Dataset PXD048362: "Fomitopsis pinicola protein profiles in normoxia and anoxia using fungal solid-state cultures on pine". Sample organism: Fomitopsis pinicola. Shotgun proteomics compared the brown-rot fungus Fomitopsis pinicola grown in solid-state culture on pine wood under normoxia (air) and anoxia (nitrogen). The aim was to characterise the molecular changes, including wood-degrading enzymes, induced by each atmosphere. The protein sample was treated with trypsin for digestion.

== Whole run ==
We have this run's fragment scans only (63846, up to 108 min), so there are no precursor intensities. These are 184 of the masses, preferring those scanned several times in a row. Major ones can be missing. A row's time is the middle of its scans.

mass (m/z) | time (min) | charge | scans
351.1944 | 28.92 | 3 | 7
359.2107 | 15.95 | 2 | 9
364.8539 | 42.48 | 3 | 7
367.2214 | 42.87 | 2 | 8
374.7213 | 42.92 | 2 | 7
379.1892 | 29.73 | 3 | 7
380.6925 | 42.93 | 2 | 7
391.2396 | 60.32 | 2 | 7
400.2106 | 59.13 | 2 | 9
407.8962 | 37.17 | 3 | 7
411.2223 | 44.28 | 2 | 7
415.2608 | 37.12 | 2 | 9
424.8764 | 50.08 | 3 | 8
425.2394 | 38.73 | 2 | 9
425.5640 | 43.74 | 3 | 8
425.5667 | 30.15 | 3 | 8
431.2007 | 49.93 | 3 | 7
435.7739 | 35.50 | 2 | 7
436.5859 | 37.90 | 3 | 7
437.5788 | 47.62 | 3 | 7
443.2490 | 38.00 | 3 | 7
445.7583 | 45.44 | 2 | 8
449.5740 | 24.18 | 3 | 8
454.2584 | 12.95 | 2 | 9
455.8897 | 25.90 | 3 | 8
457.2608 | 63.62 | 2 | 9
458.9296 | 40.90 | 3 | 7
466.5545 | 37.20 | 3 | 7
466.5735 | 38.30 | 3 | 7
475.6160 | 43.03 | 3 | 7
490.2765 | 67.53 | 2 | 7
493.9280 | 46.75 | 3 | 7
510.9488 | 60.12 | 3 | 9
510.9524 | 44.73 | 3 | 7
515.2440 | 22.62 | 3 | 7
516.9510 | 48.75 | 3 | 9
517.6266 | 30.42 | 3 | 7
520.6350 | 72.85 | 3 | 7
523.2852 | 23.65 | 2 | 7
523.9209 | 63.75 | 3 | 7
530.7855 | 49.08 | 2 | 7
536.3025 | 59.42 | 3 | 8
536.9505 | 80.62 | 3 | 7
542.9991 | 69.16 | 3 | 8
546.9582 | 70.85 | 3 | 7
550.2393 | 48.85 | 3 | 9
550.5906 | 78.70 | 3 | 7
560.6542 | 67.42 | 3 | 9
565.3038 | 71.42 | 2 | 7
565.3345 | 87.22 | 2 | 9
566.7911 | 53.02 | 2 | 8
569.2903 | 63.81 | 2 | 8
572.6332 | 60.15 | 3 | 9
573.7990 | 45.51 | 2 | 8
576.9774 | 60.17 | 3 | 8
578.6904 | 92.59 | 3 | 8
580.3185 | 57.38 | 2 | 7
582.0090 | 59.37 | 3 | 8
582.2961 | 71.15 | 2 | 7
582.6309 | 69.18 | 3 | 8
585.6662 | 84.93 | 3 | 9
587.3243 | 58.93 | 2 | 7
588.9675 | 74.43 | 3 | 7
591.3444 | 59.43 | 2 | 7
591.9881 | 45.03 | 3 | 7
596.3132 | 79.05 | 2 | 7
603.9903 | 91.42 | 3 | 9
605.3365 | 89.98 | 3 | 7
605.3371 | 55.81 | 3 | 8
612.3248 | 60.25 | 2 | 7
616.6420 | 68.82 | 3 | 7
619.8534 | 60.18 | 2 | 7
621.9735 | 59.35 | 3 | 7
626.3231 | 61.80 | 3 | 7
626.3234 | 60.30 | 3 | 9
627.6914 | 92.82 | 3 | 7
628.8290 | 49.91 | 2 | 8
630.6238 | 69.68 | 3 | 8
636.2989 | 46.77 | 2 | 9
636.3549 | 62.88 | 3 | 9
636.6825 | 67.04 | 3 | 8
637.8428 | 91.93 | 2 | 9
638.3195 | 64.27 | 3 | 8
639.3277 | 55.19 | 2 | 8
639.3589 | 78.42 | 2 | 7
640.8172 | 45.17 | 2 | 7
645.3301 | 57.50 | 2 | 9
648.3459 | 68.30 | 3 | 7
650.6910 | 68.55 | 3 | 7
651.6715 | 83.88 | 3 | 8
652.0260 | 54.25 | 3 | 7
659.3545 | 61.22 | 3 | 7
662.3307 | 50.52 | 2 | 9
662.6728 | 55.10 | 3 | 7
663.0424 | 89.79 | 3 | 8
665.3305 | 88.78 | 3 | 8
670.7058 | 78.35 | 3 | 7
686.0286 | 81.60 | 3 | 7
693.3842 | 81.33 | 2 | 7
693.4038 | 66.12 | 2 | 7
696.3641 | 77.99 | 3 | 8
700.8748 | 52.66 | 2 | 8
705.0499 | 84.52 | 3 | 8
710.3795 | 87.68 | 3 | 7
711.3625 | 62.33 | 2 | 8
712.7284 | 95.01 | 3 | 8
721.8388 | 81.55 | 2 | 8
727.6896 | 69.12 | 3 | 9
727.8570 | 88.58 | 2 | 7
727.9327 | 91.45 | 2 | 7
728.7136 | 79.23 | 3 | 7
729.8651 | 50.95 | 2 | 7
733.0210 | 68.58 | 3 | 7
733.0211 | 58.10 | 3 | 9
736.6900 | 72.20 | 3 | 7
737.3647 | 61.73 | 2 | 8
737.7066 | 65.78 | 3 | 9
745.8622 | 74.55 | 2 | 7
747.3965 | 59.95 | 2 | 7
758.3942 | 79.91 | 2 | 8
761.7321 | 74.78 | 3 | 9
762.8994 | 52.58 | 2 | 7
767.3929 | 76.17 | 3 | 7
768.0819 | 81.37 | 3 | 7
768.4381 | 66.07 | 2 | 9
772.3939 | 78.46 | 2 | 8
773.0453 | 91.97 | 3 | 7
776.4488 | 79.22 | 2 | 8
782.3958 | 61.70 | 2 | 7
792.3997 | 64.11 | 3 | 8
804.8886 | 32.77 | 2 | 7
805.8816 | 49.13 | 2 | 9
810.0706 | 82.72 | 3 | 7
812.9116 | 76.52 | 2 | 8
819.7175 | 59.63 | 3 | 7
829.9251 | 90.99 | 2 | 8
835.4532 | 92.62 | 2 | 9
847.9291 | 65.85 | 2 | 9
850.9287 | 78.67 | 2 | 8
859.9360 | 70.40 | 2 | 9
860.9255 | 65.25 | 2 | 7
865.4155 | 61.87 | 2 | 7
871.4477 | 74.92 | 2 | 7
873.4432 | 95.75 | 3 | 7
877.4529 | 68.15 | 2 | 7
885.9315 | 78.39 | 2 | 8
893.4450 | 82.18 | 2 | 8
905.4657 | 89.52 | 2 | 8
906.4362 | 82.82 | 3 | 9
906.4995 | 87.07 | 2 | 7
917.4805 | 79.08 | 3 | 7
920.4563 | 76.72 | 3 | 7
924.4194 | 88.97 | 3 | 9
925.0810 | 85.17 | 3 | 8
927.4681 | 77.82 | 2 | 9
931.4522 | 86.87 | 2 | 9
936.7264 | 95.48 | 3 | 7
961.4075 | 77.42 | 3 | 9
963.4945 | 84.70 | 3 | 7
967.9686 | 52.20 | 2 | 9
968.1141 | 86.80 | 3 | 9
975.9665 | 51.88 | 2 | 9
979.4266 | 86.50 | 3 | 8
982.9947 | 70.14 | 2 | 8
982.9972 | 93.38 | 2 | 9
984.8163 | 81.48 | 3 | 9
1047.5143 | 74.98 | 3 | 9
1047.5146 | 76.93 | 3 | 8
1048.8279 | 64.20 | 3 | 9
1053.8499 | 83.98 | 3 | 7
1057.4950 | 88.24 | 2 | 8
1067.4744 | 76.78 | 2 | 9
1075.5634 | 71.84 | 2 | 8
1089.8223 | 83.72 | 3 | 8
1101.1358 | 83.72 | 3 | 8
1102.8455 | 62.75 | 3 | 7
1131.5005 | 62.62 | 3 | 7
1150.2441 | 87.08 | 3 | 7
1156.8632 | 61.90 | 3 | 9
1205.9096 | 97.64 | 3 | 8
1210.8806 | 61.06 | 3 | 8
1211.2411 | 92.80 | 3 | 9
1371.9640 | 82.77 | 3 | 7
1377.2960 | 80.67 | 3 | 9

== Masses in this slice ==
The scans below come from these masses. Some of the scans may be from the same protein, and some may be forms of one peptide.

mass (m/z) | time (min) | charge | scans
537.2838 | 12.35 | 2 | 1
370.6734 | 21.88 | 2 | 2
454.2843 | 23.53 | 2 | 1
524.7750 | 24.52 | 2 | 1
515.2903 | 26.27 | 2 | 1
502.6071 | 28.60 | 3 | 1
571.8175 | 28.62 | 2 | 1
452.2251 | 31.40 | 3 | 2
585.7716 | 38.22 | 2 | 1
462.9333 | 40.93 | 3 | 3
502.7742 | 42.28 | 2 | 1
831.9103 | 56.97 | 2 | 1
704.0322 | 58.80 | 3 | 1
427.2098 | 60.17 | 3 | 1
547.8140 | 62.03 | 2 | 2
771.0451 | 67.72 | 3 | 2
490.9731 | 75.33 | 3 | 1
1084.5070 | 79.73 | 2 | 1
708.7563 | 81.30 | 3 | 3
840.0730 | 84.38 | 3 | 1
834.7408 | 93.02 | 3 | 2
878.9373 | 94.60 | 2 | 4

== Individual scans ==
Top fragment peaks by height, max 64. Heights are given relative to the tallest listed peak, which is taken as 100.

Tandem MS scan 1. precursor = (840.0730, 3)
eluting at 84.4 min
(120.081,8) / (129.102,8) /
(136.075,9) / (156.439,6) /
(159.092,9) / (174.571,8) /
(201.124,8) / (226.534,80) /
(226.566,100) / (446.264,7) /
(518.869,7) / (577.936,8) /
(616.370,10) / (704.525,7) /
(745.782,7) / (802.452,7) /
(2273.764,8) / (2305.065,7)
Suggested sequence: LDTLVAHDFDAGAM[Oxidation]ENWGLITGR
Match confidence: 0.60
Source protein: Aminopeptidase (FOMPIDRAFT_1169421, S8DMV1, Fomitopsis schrenkii), if the peptide is right
Fragment ions: 120.081 immonium F; 159.092 immonium W; 201.124 a2; 446.264 y4; 616.370 y6; 802.452 y7

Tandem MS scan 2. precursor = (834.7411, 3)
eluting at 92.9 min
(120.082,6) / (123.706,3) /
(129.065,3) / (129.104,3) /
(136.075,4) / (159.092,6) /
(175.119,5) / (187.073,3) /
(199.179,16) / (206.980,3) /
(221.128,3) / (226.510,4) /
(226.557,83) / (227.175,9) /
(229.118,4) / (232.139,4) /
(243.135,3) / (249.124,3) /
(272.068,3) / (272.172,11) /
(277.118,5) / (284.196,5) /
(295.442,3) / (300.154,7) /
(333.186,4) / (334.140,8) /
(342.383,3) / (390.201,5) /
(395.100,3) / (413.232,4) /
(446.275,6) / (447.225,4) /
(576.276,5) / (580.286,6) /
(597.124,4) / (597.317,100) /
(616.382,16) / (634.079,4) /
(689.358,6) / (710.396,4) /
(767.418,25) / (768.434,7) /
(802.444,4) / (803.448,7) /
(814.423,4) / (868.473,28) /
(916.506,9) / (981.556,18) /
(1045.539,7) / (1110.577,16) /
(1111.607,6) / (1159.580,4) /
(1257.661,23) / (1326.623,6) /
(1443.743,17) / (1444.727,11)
Suggested sequence: LDTLVAHDFDAGAMENWGLITGR
Match confidence: 0.90
Source protein: Aminopeptidase (FOMPIDRAFT_1169421, S8DMV1, Fomitopsis schrenkii)
Fragment ions: 120.082 immonium F; 159.092 immonium W; 175.119 y1; 229.118 b2; 232.139 y2; 333.186 y3; 446.275 y4; 580.286 y10-NH3^2+; 616.382 y6; 802.444 y7; 916.506 y8; 1045.539 y9; 1326.623 b13
Looks chimeric with: LLGEFELTGIPPMPR, charge 2, m/z 835.45; its peaks: 227.175 b2; 272.172 y2; 284.196 b3; 597.317 y5; 710.396 y6; 767.418 y7; 868.473 y8; 981.556 y9; 1257.661 y11

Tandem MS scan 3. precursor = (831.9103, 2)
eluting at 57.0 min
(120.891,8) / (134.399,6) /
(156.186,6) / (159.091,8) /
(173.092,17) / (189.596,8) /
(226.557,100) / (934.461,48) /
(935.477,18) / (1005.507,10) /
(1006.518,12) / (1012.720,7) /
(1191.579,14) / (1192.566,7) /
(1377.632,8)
Suggested sequence: TAIGEWAPNGEVQYK
Match confidence: 0.90
Source protein: Isomerase YbhE (FOMPIDRAFT_1118290, S8EC37, Fomitopsis schrenkii)
Fragment ions: 159.091 immonium W; 173.092 b2; 934.461 y8; 1005.507 y9; 1006.518 y9 13C; 1191.579 y10; 1377.632 y12

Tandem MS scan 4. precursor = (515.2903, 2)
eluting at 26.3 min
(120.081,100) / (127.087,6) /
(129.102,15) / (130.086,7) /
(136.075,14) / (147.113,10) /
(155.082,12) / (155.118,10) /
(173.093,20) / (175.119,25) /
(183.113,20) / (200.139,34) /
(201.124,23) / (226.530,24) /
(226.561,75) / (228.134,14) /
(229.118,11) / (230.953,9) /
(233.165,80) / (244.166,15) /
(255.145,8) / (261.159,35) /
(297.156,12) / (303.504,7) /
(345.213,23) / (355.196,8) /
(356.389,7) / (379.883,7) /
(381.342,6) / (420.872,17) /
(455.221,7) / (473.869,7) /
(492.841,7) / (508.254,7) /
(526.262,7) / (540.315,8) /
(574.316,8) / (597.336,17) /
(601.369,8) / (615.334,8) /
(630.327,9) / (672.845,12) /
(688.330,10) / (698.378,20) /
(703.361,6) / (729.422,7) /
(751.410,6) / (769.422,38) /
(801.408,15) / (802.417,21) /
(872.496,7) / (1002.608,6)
Suggested sequence: FLATGPAQPK
Match confidence: 0.99
Source protein: Aminopeptidase (FOMPIDRAFT_1169421, S8DMV1, Fomitopsis schrenkii)
Fragment ions: 120.081 immonium F; 129.102 y1-H2O; 130.086 y1-NH3; 147.113 y1; 233.165 a2; 244.166 y2; 261.159 b2; 297.156 int(PAQ); 355.196 y3-NH3; 540.315 y5; 597.336 y6; 698.378 y7; 751.410 y8-H2O; 769.422 y8

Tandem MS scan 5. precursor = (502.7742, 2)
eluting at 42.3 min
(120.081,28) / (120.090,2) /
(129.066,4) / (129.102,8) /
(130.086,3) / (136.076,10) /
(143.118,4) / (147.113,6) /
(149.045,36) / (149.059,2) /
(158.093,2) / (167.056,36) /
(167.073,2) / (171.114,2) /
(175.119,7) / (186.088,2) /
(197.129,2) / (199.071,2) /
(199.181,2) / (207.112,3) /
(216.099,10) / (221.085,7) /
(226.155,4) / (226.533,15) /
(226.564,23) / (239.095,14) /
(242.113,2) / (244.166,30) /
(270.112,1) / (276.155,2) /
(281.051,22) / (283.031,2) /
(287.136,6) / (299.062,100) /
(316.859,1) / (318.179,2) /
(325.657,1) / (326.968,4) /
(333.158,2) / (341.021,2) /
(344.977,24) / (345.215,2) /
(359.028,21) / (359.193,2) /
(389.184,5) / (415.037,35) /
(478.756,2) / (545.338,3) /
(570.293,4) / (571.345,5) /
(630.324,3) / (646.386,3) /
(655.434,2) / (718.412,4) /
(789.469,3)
Suggested sequence: TNAFVIDPK
Match confidence: 0.99
Source protein: Aminopeptidase (FOMPIDRAFT_1169421, S8DMV1, Fomitopsis schrenkii)
Fragment ions: 120.081 immonium F; 129.102 y1-H2O; 130.086 y1-NH3; 147.113 y1; 199.071 b2-NH3; 216.099 b2; 226.155 y2-H2O; 244.166 y2; 270.112 b3-NH3; 287.136 b3; 359.193 y3; 571.345 y5; 718.412 y6

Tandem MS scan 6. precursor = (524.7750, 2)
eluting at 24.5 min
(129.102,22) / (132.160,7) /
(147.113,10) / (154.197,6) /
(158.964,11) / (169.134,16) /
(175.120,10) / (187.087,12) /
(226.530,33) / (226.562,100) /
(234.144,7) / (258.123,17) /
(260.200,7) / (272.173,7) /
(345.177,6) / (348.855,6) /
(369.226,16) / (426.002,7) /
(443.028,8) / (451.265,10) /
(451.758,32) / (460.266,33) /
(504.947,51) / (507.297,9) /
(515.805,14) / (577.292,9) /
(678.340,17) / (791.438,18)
Suggested sequence: AWITSQQSK
Match confidence: 0.99
Source protein: ornithine carbamoyltransferase (FOMPIDRAFT_1024036, S8E9E7, Fomitopsis schrenkii)
Fragment ions: 129.102 y1-H2O; 147.113 y1; 234.144 y2; 258.123 b2; 345.177 y3-NH3; 577.292 y5; 678.340 y6

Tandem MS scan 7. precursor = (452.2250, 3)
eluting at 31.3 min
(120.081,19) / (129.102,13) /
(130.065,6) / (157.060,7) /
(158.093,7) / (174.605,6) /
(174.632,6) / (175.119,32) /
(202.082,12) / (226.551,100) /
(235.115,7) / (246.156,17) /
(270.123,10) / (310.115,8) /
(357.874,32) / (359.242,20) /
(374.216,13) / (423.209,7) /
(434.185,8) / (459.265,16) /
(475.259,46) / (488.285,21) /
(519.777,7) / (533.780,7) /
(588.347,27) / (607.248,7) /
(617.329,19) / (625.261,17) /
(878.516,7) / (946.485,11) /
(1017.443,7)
Suggested sequence: VGDHSEIEELAR
Match confidence: 0.99
Source protein: ornithine carbamoyltransferase (FOMPIDRAFT_1024036, S8E9E7, Fomitopsis schrenkii)
Fragment ions: 129.102 a2; 158.093 y1-NH3; 175.119 y1; 246.156 y2; 310.115 int(GDH); 359.242 y3; 488.285 y4; 607.248 b6-H2O; 617.329 y5; 625.261 b6; 946.485 y8

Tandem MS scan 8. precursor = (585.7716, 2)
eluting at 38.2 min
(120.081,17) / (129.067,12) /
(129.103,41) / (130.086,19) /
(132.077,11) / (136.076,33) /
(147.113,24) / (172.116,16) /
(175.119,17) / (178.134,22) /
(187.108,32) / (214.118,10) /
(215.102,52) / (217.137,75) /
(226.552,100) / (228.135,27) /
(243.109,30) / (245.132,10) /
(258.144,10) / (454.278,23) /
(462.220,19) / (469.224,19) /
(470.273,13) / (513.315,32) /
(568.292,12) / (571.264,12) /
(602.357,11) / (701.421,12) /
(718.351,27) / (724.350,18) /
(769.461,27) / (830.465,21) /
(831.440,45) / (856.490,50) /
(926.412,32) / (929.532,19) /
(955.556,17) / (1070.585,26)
Suggested sequence: MLSDYVGEEK
Match confidence: 0.90
Source protein: Aminopeptidase (FOMPIDRAFT_1169421, S8DMV1, Fomitopsis schrenkii)
Fragment ions: 129.103 y1-H2O; 130.086 y1-NH3; 136.076 immonium Y; 147.113 y1; 217.137 a2; 245.132 b2; 258.144 y2-H2O; 462.220 y4; 724.350 y6; 926.412 y8
Looks chimeric with: GGQVEVNVLEK, charge 2, m/z 586.32; its peaks: 243.109 b3; 701.421 y6; 830.465 y7; 929.532 y8

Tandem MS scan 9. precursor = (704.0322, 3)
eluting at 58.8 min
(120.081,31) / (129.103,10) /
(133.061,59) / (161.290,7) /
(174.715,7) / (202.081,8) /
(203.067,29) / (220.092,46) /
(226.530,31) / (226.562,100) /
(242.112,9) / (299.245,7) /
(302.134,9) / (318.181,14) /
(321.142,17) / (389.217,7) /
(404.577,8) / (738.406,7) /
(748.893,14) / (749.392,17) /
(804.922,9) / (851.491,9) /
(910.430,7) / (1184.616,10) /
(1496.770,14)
Suggested sequence: VSDLAQPSQGEFLFASTGKK
Match confidence: 0.90
Source protein: Tricalbin (FOMPIDRAFT_1157566, S8G238, Fomitopsis schrenkii)
Fragment ions: 120.081 immonium F; 129.103 y1-H2O; 302.134 b3; 738.406 y7; 748.893 y14^2+; 749.392 y14^2+ 13C; 851.491 y8; 1184.616 y11; 1496.770 y14

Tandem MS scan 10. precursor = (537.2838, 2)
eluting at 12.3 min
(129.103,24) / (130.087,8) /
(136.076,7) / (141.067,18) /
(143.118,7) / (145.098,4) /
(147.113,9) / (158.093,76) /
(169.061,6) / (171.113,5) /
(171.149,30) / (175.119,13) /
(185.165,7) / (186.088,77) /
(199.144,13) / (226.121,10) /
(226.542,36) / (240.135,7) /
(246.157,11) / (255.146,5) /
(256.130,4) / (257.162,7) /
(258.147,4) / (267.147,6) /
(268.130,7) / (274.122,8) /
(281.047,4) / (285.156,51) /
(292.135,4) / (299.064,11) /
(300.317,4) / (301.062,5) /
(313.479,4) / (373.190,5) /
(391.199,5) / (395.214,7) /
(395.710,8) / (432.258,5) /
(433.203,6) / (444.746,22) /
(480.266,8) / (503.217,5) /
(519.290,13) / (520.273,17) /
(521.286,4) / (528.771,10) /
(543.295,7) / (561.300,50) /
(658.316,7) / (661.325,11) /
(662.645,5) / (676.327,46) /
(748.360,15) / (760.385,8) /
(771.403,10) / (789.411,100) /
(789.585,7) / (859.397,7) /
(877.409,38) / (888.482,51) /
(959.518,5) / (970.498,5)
Suggested sequence: NAVLDEREK
Match confidence: 0.99
Source protein: Aminopeptidase (FOMPIDRAFT_1169421, S8DMV1, Fomitopsis schrenkii)
Fragment ions: 129.103 y1-H2O; 130.087 y1-NH3; 143.118 int(AV-CO); 147.113 y1; 158.093 a2; 169.061 b2-NH3; 171.113 int(AV); 186.088 b2; 257.162 a3; 258.147 y2-H2O; 267.147 b3-H2O; 268.130 b3-NH3; 285.156 b3; 391.199 b7-NH3^2+; 395.214 y6^2+; 432.258 y3; 444.746 y7^2+; 480.266 y8^2+; 528.771 precursor-NH3^2+; 543.295 y4-H2O; 561.300 y4; 658.316 y5-H2O; 676.327 y5; 771.403 y6-H2O; 789.411 y6; 888.482 y7; 959.518 y8

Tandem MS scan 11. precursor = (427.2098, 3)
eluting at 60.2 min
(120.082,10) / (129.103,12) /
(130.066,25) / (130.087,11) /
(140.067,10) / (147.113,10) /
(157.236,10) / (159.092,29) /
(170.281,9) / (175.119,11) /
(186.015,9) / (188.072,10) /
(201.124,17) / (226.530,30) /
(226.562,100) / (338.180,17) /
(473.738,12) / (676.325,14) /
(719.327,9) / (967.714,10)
Suggested sequence: no peptide assigned

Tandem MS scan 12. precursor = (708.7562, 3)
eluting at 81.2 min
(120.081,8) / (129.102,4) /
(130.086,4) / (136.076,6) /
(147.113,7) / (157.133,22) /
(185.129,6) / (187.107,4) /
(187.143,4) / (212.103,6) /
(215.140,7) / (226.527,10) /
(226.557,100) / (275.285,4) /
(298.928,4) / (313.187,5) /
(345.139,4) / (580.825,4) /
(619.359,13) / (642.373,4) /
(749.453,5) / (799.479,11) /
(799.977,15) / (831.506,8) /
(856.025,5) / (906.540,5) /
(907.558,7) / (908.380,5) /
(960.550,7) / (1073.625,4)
Suggested sequence: AIQTLTGALFQRPPLISAVK
Match confidence: 0.90
Source protein: H/ACA ribonucleoprotein complex subunit CBF5 (FOMPIDRAFT_1046070, S8EGJ8, Fomitopsis schrenkii)
Fragment ions: 120.081 immonium F; 129.102 y1-H2O; 130.086 y1-NH3; 147.113 y1; 157.133 a2; 185.129 b2; 313.187 b3; 799.479 y15^2+; 799.977 y15^2+ 13C; 856.025 y16^2+; 906.540 y17^2+
Looks chimeric with: DQTLELVPIYAR, charge 2, m/z 709.39; its peaks: 345.139 b3; 619.359 y5; 831.506 y7; 960.550 y8

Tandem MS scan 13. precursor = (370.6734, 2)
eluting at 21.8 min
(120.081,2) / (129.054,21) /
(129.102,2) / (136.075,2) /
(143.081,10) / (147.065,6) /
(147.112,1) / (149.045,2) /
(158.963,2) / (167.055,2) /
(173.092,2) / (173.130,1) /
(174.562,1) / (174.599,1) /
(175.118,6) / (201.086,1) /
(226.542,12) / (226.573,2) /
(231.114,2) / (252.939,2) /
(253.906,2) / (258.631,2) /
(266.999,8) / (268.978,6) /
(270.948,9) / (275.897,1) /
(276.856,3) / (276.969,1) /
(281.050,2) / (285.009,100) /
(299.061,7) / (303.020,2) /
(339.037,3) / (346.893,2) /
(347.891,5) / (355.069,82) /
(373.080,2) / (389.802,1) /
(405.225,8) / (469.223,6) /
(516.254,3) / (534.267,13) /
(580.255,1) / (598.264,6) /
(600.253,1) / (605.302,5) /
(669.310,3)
Suggested sequence: no confident match

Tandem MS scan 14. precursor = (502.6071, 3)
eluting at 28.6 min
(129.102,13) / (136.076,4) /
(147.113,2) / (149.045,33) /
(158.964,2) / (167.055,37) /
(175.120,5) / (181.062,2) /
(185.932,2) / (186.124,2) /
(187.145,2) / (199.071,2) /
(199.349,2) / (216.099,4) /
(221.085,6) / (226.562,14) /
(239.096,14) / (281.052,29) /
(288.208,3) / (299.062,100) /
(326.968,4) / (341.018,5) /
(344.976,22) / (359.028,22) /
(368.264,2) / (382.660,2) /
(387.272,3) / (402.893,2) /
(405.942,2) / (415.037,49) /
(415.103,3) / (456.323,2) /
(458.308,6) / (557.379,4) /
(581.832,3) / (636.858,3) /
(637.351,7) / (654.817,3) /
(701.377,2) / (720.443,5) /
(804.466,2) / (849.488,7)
Suggested sequence: SQQGAGKEYVAVLR
Match confidence: 0.90
Source protein: H/ACA ribonucleoprotein complex subunit CBF5 (FOMPIDRAFT_1046070, S8EGJ8, Fomitopsis schrenkii)
Fragment ions: 136.076 immonium Y; 175.120 y1; 199.071 b2-NH3; 216.099 b2; 288.208 y2; 387.272 y3; 458.308 y4; 557.379 y5; 581.832 y11^2+; 636.858 y12-H2O^2+; 637.351 y12-NH3^2+; 701.377 y13-NH3^2+; 720.443 y6; 849.488 y7

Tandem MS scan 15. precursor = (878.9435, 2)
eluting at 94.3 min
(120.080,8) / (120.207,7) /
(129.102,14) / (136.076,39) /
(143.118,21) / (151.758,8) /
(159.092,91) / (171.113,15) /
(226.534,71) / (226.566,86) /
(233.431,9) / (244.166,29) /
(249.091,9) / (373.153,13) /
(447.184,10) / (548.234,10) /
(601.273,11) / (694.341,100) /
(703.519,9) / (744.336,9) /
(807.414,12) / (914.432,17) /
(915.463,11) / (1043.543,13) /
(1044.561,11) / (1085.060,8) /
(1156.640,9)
Suggested sequence: DLWEGIQEASGIDVPK
Match confidence: 0.90
Source protein: Aminopeptidase (FOMPIDRAFT_1169421, S8DMV1, Fomitopsis schrenkii)
Fragment ions: 129.102 y1-H2O; 159.092 immonium W; 244.166 y2; 373.153 int(WEG); 601.273 b5; 915.463 y9; 1043.543 y10; 1156.640 y11

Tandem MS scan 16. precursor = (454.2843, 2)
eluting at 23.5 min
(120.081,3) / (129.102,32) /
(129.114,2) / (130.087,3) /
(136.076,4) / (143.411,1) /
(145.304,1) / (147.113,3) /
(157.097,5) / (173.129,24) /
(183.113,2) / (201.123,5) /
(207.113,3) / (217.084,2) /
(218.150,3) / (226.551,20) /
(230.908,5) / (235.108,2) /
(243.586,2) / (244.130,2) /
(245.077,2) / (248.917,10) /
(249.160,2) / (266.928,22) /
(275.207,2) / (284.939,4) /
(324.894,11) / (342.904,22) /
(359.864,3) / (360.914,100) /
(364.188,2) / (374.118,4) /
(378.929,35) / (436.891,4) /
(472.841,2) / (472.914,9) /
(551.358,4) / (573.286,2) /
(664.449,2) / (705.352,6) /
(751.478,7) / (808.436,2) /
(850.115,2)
Suggested sequence: GVSIYLKK
Match confidence: 0.99
Source protein: Aminopeptidase (FOMPIDRAFT_1169421, S8DMV1, Fomitopsis schrenkii)
Fragment ions: 129.102 a2; 130.087 y1-NH3; 136.076 immonium Y; 147.113 y1; 157.097 b2; 244.130 b3; 275.207 y2; 551.358 y4; 664.449 y5; 751.478 y6

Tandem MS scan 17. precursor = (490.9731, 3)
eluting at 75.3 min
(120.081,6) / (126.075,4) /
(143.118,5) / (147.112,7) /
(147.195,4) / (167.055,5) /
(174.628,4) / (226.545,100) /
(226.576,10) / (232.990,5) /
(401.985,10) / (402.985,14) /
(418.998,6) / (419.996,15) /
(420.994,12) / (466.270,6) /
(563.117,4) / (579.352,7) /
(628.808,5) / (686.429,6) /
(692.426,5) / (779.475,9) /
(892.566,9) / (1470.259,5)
Suggested sequence: VIRPLEALLVGYK
Match confidence: 0.90
Source protein: H/ACA ribonucleoprotein complex subunit CBF5 (FOMPIDRAFT_1046070, S8EGJ8, Fomitopsis schrenkii)
Fragment ions: 147.112 y1; 466.270 y4; 579.352 y5; 686.429 y12^2+; 692.426 y6; 779.475 b7; 892.566 b8

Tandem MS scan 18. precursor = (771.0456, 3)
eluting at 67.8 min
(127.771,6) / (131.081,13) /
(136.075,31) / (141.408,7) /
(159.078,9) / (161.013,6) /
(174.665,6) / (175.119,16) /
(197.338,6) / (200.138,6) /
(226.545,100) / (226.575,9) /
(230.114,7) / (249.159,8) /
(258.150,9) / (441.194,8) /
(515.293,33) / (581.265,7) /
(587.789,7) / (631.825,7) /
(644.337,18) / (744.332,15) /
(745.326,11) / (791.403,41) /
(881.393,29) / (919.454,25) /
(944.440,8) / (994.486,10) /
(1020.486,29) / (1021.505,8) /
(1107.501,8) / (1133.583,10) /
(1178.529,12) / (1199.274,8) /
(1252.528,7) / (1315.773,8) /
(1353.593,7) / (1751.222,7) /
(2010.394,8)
Suggested sequence: SAGGEDGKEIYALTQFEPTAAR
Match confidence: 0.90
Source protein: Aminopeptidase (FOMPIDRAFT_1169421, S8DMV1, Fomitopsis schrenkii)
Fragment ions: 131.081 a2; 136.075 immonium Y; 159.078 b2; 175.119 y1; 230.114 int(TQ); 258.150 y5^2+; 515.293 y5; 581.265 b12-NH3^2+; 644.337 y6; 791.403 y7; 919.454 y8; 944.440 b10; 1107.501 b11; 1133.583 y10; 1178.529 b12

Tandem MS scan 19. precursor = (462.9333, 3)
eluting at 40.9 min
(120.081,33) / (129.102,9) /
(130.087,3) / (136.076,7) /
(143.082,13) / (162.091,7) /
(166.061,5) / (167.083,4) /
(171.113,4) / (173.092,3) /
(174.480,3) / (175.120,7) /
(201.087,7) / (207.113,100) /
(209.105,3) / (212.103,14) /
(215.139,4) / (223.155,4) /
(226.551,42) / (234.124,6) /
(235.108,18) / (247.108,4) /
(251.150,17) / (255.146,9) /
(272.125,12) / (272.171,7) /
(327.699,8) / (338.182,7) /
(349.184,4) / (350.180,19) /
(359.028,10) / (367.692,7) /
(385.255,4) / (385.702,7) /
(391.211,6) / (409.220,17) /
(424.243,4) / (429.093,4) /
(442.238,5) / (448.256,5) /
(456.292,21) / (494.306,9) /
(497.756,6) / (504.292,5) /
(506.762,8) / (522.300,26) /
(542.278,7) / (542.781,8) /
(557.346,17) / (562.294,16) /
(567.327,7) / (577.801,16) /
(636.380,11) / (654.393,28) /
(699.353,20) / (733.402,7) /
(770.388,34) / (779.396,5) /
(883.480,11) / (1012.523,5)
Suggested sequence: LHSALPNPTALPR
Match confidence: 0.99
Source protein: H/ACA ribonucleoprotein complex subunit CBF5 (FOMPIDRAFT_1046070, S8EGJ8, Fomitopsis schrenkii)
Fragment ions: 175.120 y1; 223.155 a2; 251.150 b2; 255.146 y2-NH3; 272.171 y2; 327.699 y6^2+; 338.182 b3; 385.255 y3; 391.211 b4-H2O; 409.220 b4; 424.243 y8-H2O^2+; 456.292 y4; 494.306 a5; 504.292 b5-H2O; 522.300 b5; 557.346 y5; 636.380 y6-H2O; 654.393 y6; 733.402 b7

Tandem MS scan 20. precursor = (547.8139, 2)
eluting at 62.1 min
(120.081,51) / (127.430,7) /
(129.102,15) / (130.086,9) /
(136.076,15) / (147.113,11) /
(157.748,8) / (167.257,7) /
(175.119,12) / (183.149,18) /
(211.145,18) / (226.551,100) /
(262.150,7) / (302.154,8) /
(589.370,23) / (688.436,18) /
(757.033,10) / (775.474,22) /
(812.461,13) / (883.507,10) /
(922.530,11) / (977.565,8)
Suggested sequence: ATFSVTLISR
Match confidence: 0.98
Source protein: Aminopeptidase (FOMPIDRAFT_1169421, S8DMV1, Fomitopsis schrenkii)
Fragment ions: 120.081 immonium F; 175.119 y1; 262.150 y2; 302.154 b3-H2O; 589.370 y5; 688.436 y6; 775.474 y7; 922.530 y8

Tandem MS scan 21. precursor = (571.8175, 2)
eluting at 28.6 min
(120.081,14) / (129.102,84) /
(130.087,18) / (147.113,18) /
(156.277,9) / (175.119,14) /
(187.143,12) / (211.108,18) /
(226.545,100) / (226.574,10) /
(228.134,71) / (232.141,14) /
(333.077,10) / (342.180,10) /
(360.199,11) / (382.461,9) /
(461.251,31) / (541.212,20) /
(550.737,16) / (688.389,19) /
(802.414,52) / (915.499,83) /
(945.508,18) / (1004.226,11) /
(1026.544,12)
Suggested sequence: VQINNITQGR
Match confidence: 0.99
Source protein: Tricalbin (FOMPIDRAFT_1157566, S8G238, Fomitopsis schrenkii)
Fragment ions: 175.119 y1; 211.108 b2-NH3; 228.134 b2; 232.141 y2; 342.180 int(INN); 360.199 y3; 461.251 y4; 802.414 y7; 915.499 y8

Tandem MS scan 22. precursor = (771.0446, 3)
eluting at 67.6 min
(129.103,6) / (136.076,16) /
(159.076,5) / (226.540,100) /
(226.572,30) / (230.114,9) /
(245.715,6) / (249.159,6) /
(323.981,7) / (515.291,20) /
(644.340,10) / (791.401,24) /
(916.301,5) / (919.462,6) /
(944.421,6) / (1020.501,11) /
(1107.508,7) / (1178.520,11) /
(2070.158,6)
Same precursor as scan 18 and at about the same time. The peaks in common include that scan's b2, b10, b11, b12, y5, y6, y7 and y8.
Suggested sequence: SAGGEDGKEIYALTQFEPTAAR
Match confidence: 0.90
Source protein: Aminopeptidase (FOMPIDRAFT_1169421, S8DMV1, Fomitopsis schrenkii)
Fragment ions: 136.076 immonium Y; 159.076 b2; 230.114 int(TQ); 515.291 y5; 644.340 y6; 791.401 y7; 919.462 y8; 944.421 b10; 1020.501 y9; 1107.508 b11; 1178.520 b12

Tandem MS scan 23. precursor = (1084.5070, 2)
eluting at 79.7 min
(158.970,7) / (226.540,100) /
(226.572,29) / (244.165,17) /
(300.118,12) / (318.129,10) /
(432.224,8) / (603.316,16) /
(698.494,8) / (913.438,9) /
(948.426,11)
Suggested sequence: TDTVSLSNMSAISEEPFDPK
Match confidence: 0.60
Source protein: Aminopeptidase (FOMPIDRAFT_1169421, S8DMV1, Fomitopsis schrenkii), if the peptide is right
Fragment ions: 244.165 y2; 300.118 b3-H2O; 318.129 b3; 603.316 y5; 948.426 y8

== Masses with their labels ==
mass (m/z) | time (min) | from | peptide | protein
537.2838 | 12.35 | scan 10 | NAVLDEREK | Aminopeptidase (S8DMV1)
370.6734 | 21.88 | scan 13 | no label | -
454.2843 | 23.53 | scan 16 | GVSIYLKK | Aminopeptidase (S8DMV1)
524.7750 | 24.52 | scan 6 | AWITSQQSK | ornithine carbamoyltransferase (S8E9E7)
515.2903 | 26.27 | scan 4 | FLATGPAQPK | Aminopeptidase (S8DMV1)
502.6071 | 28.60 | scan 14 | SQQGAGKEYVAVLR | H/ACA ribonucleoprotein complex subunit CBF5 (S8EGJ8)
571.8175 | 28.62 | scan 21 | VQINNITQGR | Tricalbin (S8G238)
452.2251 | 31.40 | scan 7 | VGDHSEIEELAR | ornithine carbamoyltransferase (S8E9E7)
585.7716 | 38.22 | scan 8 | MLSDYVGEEK | Aminopeptidase (S8DMV1)
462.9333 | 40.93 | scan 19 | LHSALPNPTALPR | H/ACA ribonucleoprotein complex subunit CBF5 (S8EGJ8)
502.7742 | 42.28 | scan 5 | TNAFVIDPK | Aminopeptidase (S8DMV1)
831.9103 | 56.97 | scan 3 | TAIGEWAPNGEVQYK | Isomerase YbhE (S8EC37)
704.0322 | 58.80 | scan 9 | VSDLAQPSQGEFLFASTGKK | Tricalbin (S8G238)
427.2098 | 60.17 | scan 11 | no label | -
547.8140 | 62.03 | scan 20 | ATFSVTLISR | Aminopeptidase (S8DMV1)
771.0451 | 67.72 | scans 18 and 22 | SAGGEDGKEIYALTQFEPTAAR | Aminopeptidase (S8DMV1)
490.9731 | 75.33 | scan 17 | VIRPLEALLVGYK | H/ACA ribonucleoprotein complex subunit CBF5 (S8EGJ8)
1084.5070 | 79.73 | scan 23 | TDTVSLSNMSAISEEPFDPK (uncertain) | Aminopeptidase (S8DMV1), if the peptide is right
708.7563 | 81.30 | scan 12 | AIQTLTGALFQRPPLISAVK | H/ACA ribonucleoprotein complex subunit CBF5 (S8EGJ8)
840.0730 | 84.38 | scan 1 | LDTLVAHDFDAGAM[Oxidation]ENWGLITGR (uncertain) | Aminopeptidase (S8DMV1), if the peptide is right
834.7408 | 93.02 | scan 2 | LDTLVAHDFDAGAMENWGLITGR | Aminopeptidase (S8DMV1)
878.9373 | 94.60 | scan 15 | DLWEGIQEASGIDVPK | Aminopeptidase (S8DMV1)

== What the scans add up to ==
- Scans 2, 4, 5, 8, 10, 15, 16, 18, 20 and 22: 9 peptides of Aminopeptidase (FOMPIDRAFT_1169421, S8DMV1, Fomitopsis schrenkii). These scans cover residues 122-143, 156-165, 284-315, 427-436, 440-447, 457-472, 502-511 and 537-545 of its 897 residues. Scans 1 and 23 may belong here too.
- Scans 6 and 7: 2 peptides of ornithine carbamoyltransferase (FOMPIDRAFT_1024036, S8E9E7, Fomitopsis schrenkii). These scans cover residues 123-134 and 342-350 of its 382 residues.
- Scans 9 and 21: 2 peptides of Tricalbin (FOMPIDRAFT_1157566, S8G238, Fomitopsis schrenkii). These scans cover residues 761-770 and 820-839 of its 1496 residues.
- Scans 12, 14, 17 and 19: 4 peptides of H/ACA ribonucleoprotein complex subunit CBF5 (FOMPIDRAFT_1046070, S8EGJ8, Fomitopsis schrenkii). These scans cover residues 130-176 and 270-282 of its 518 residues.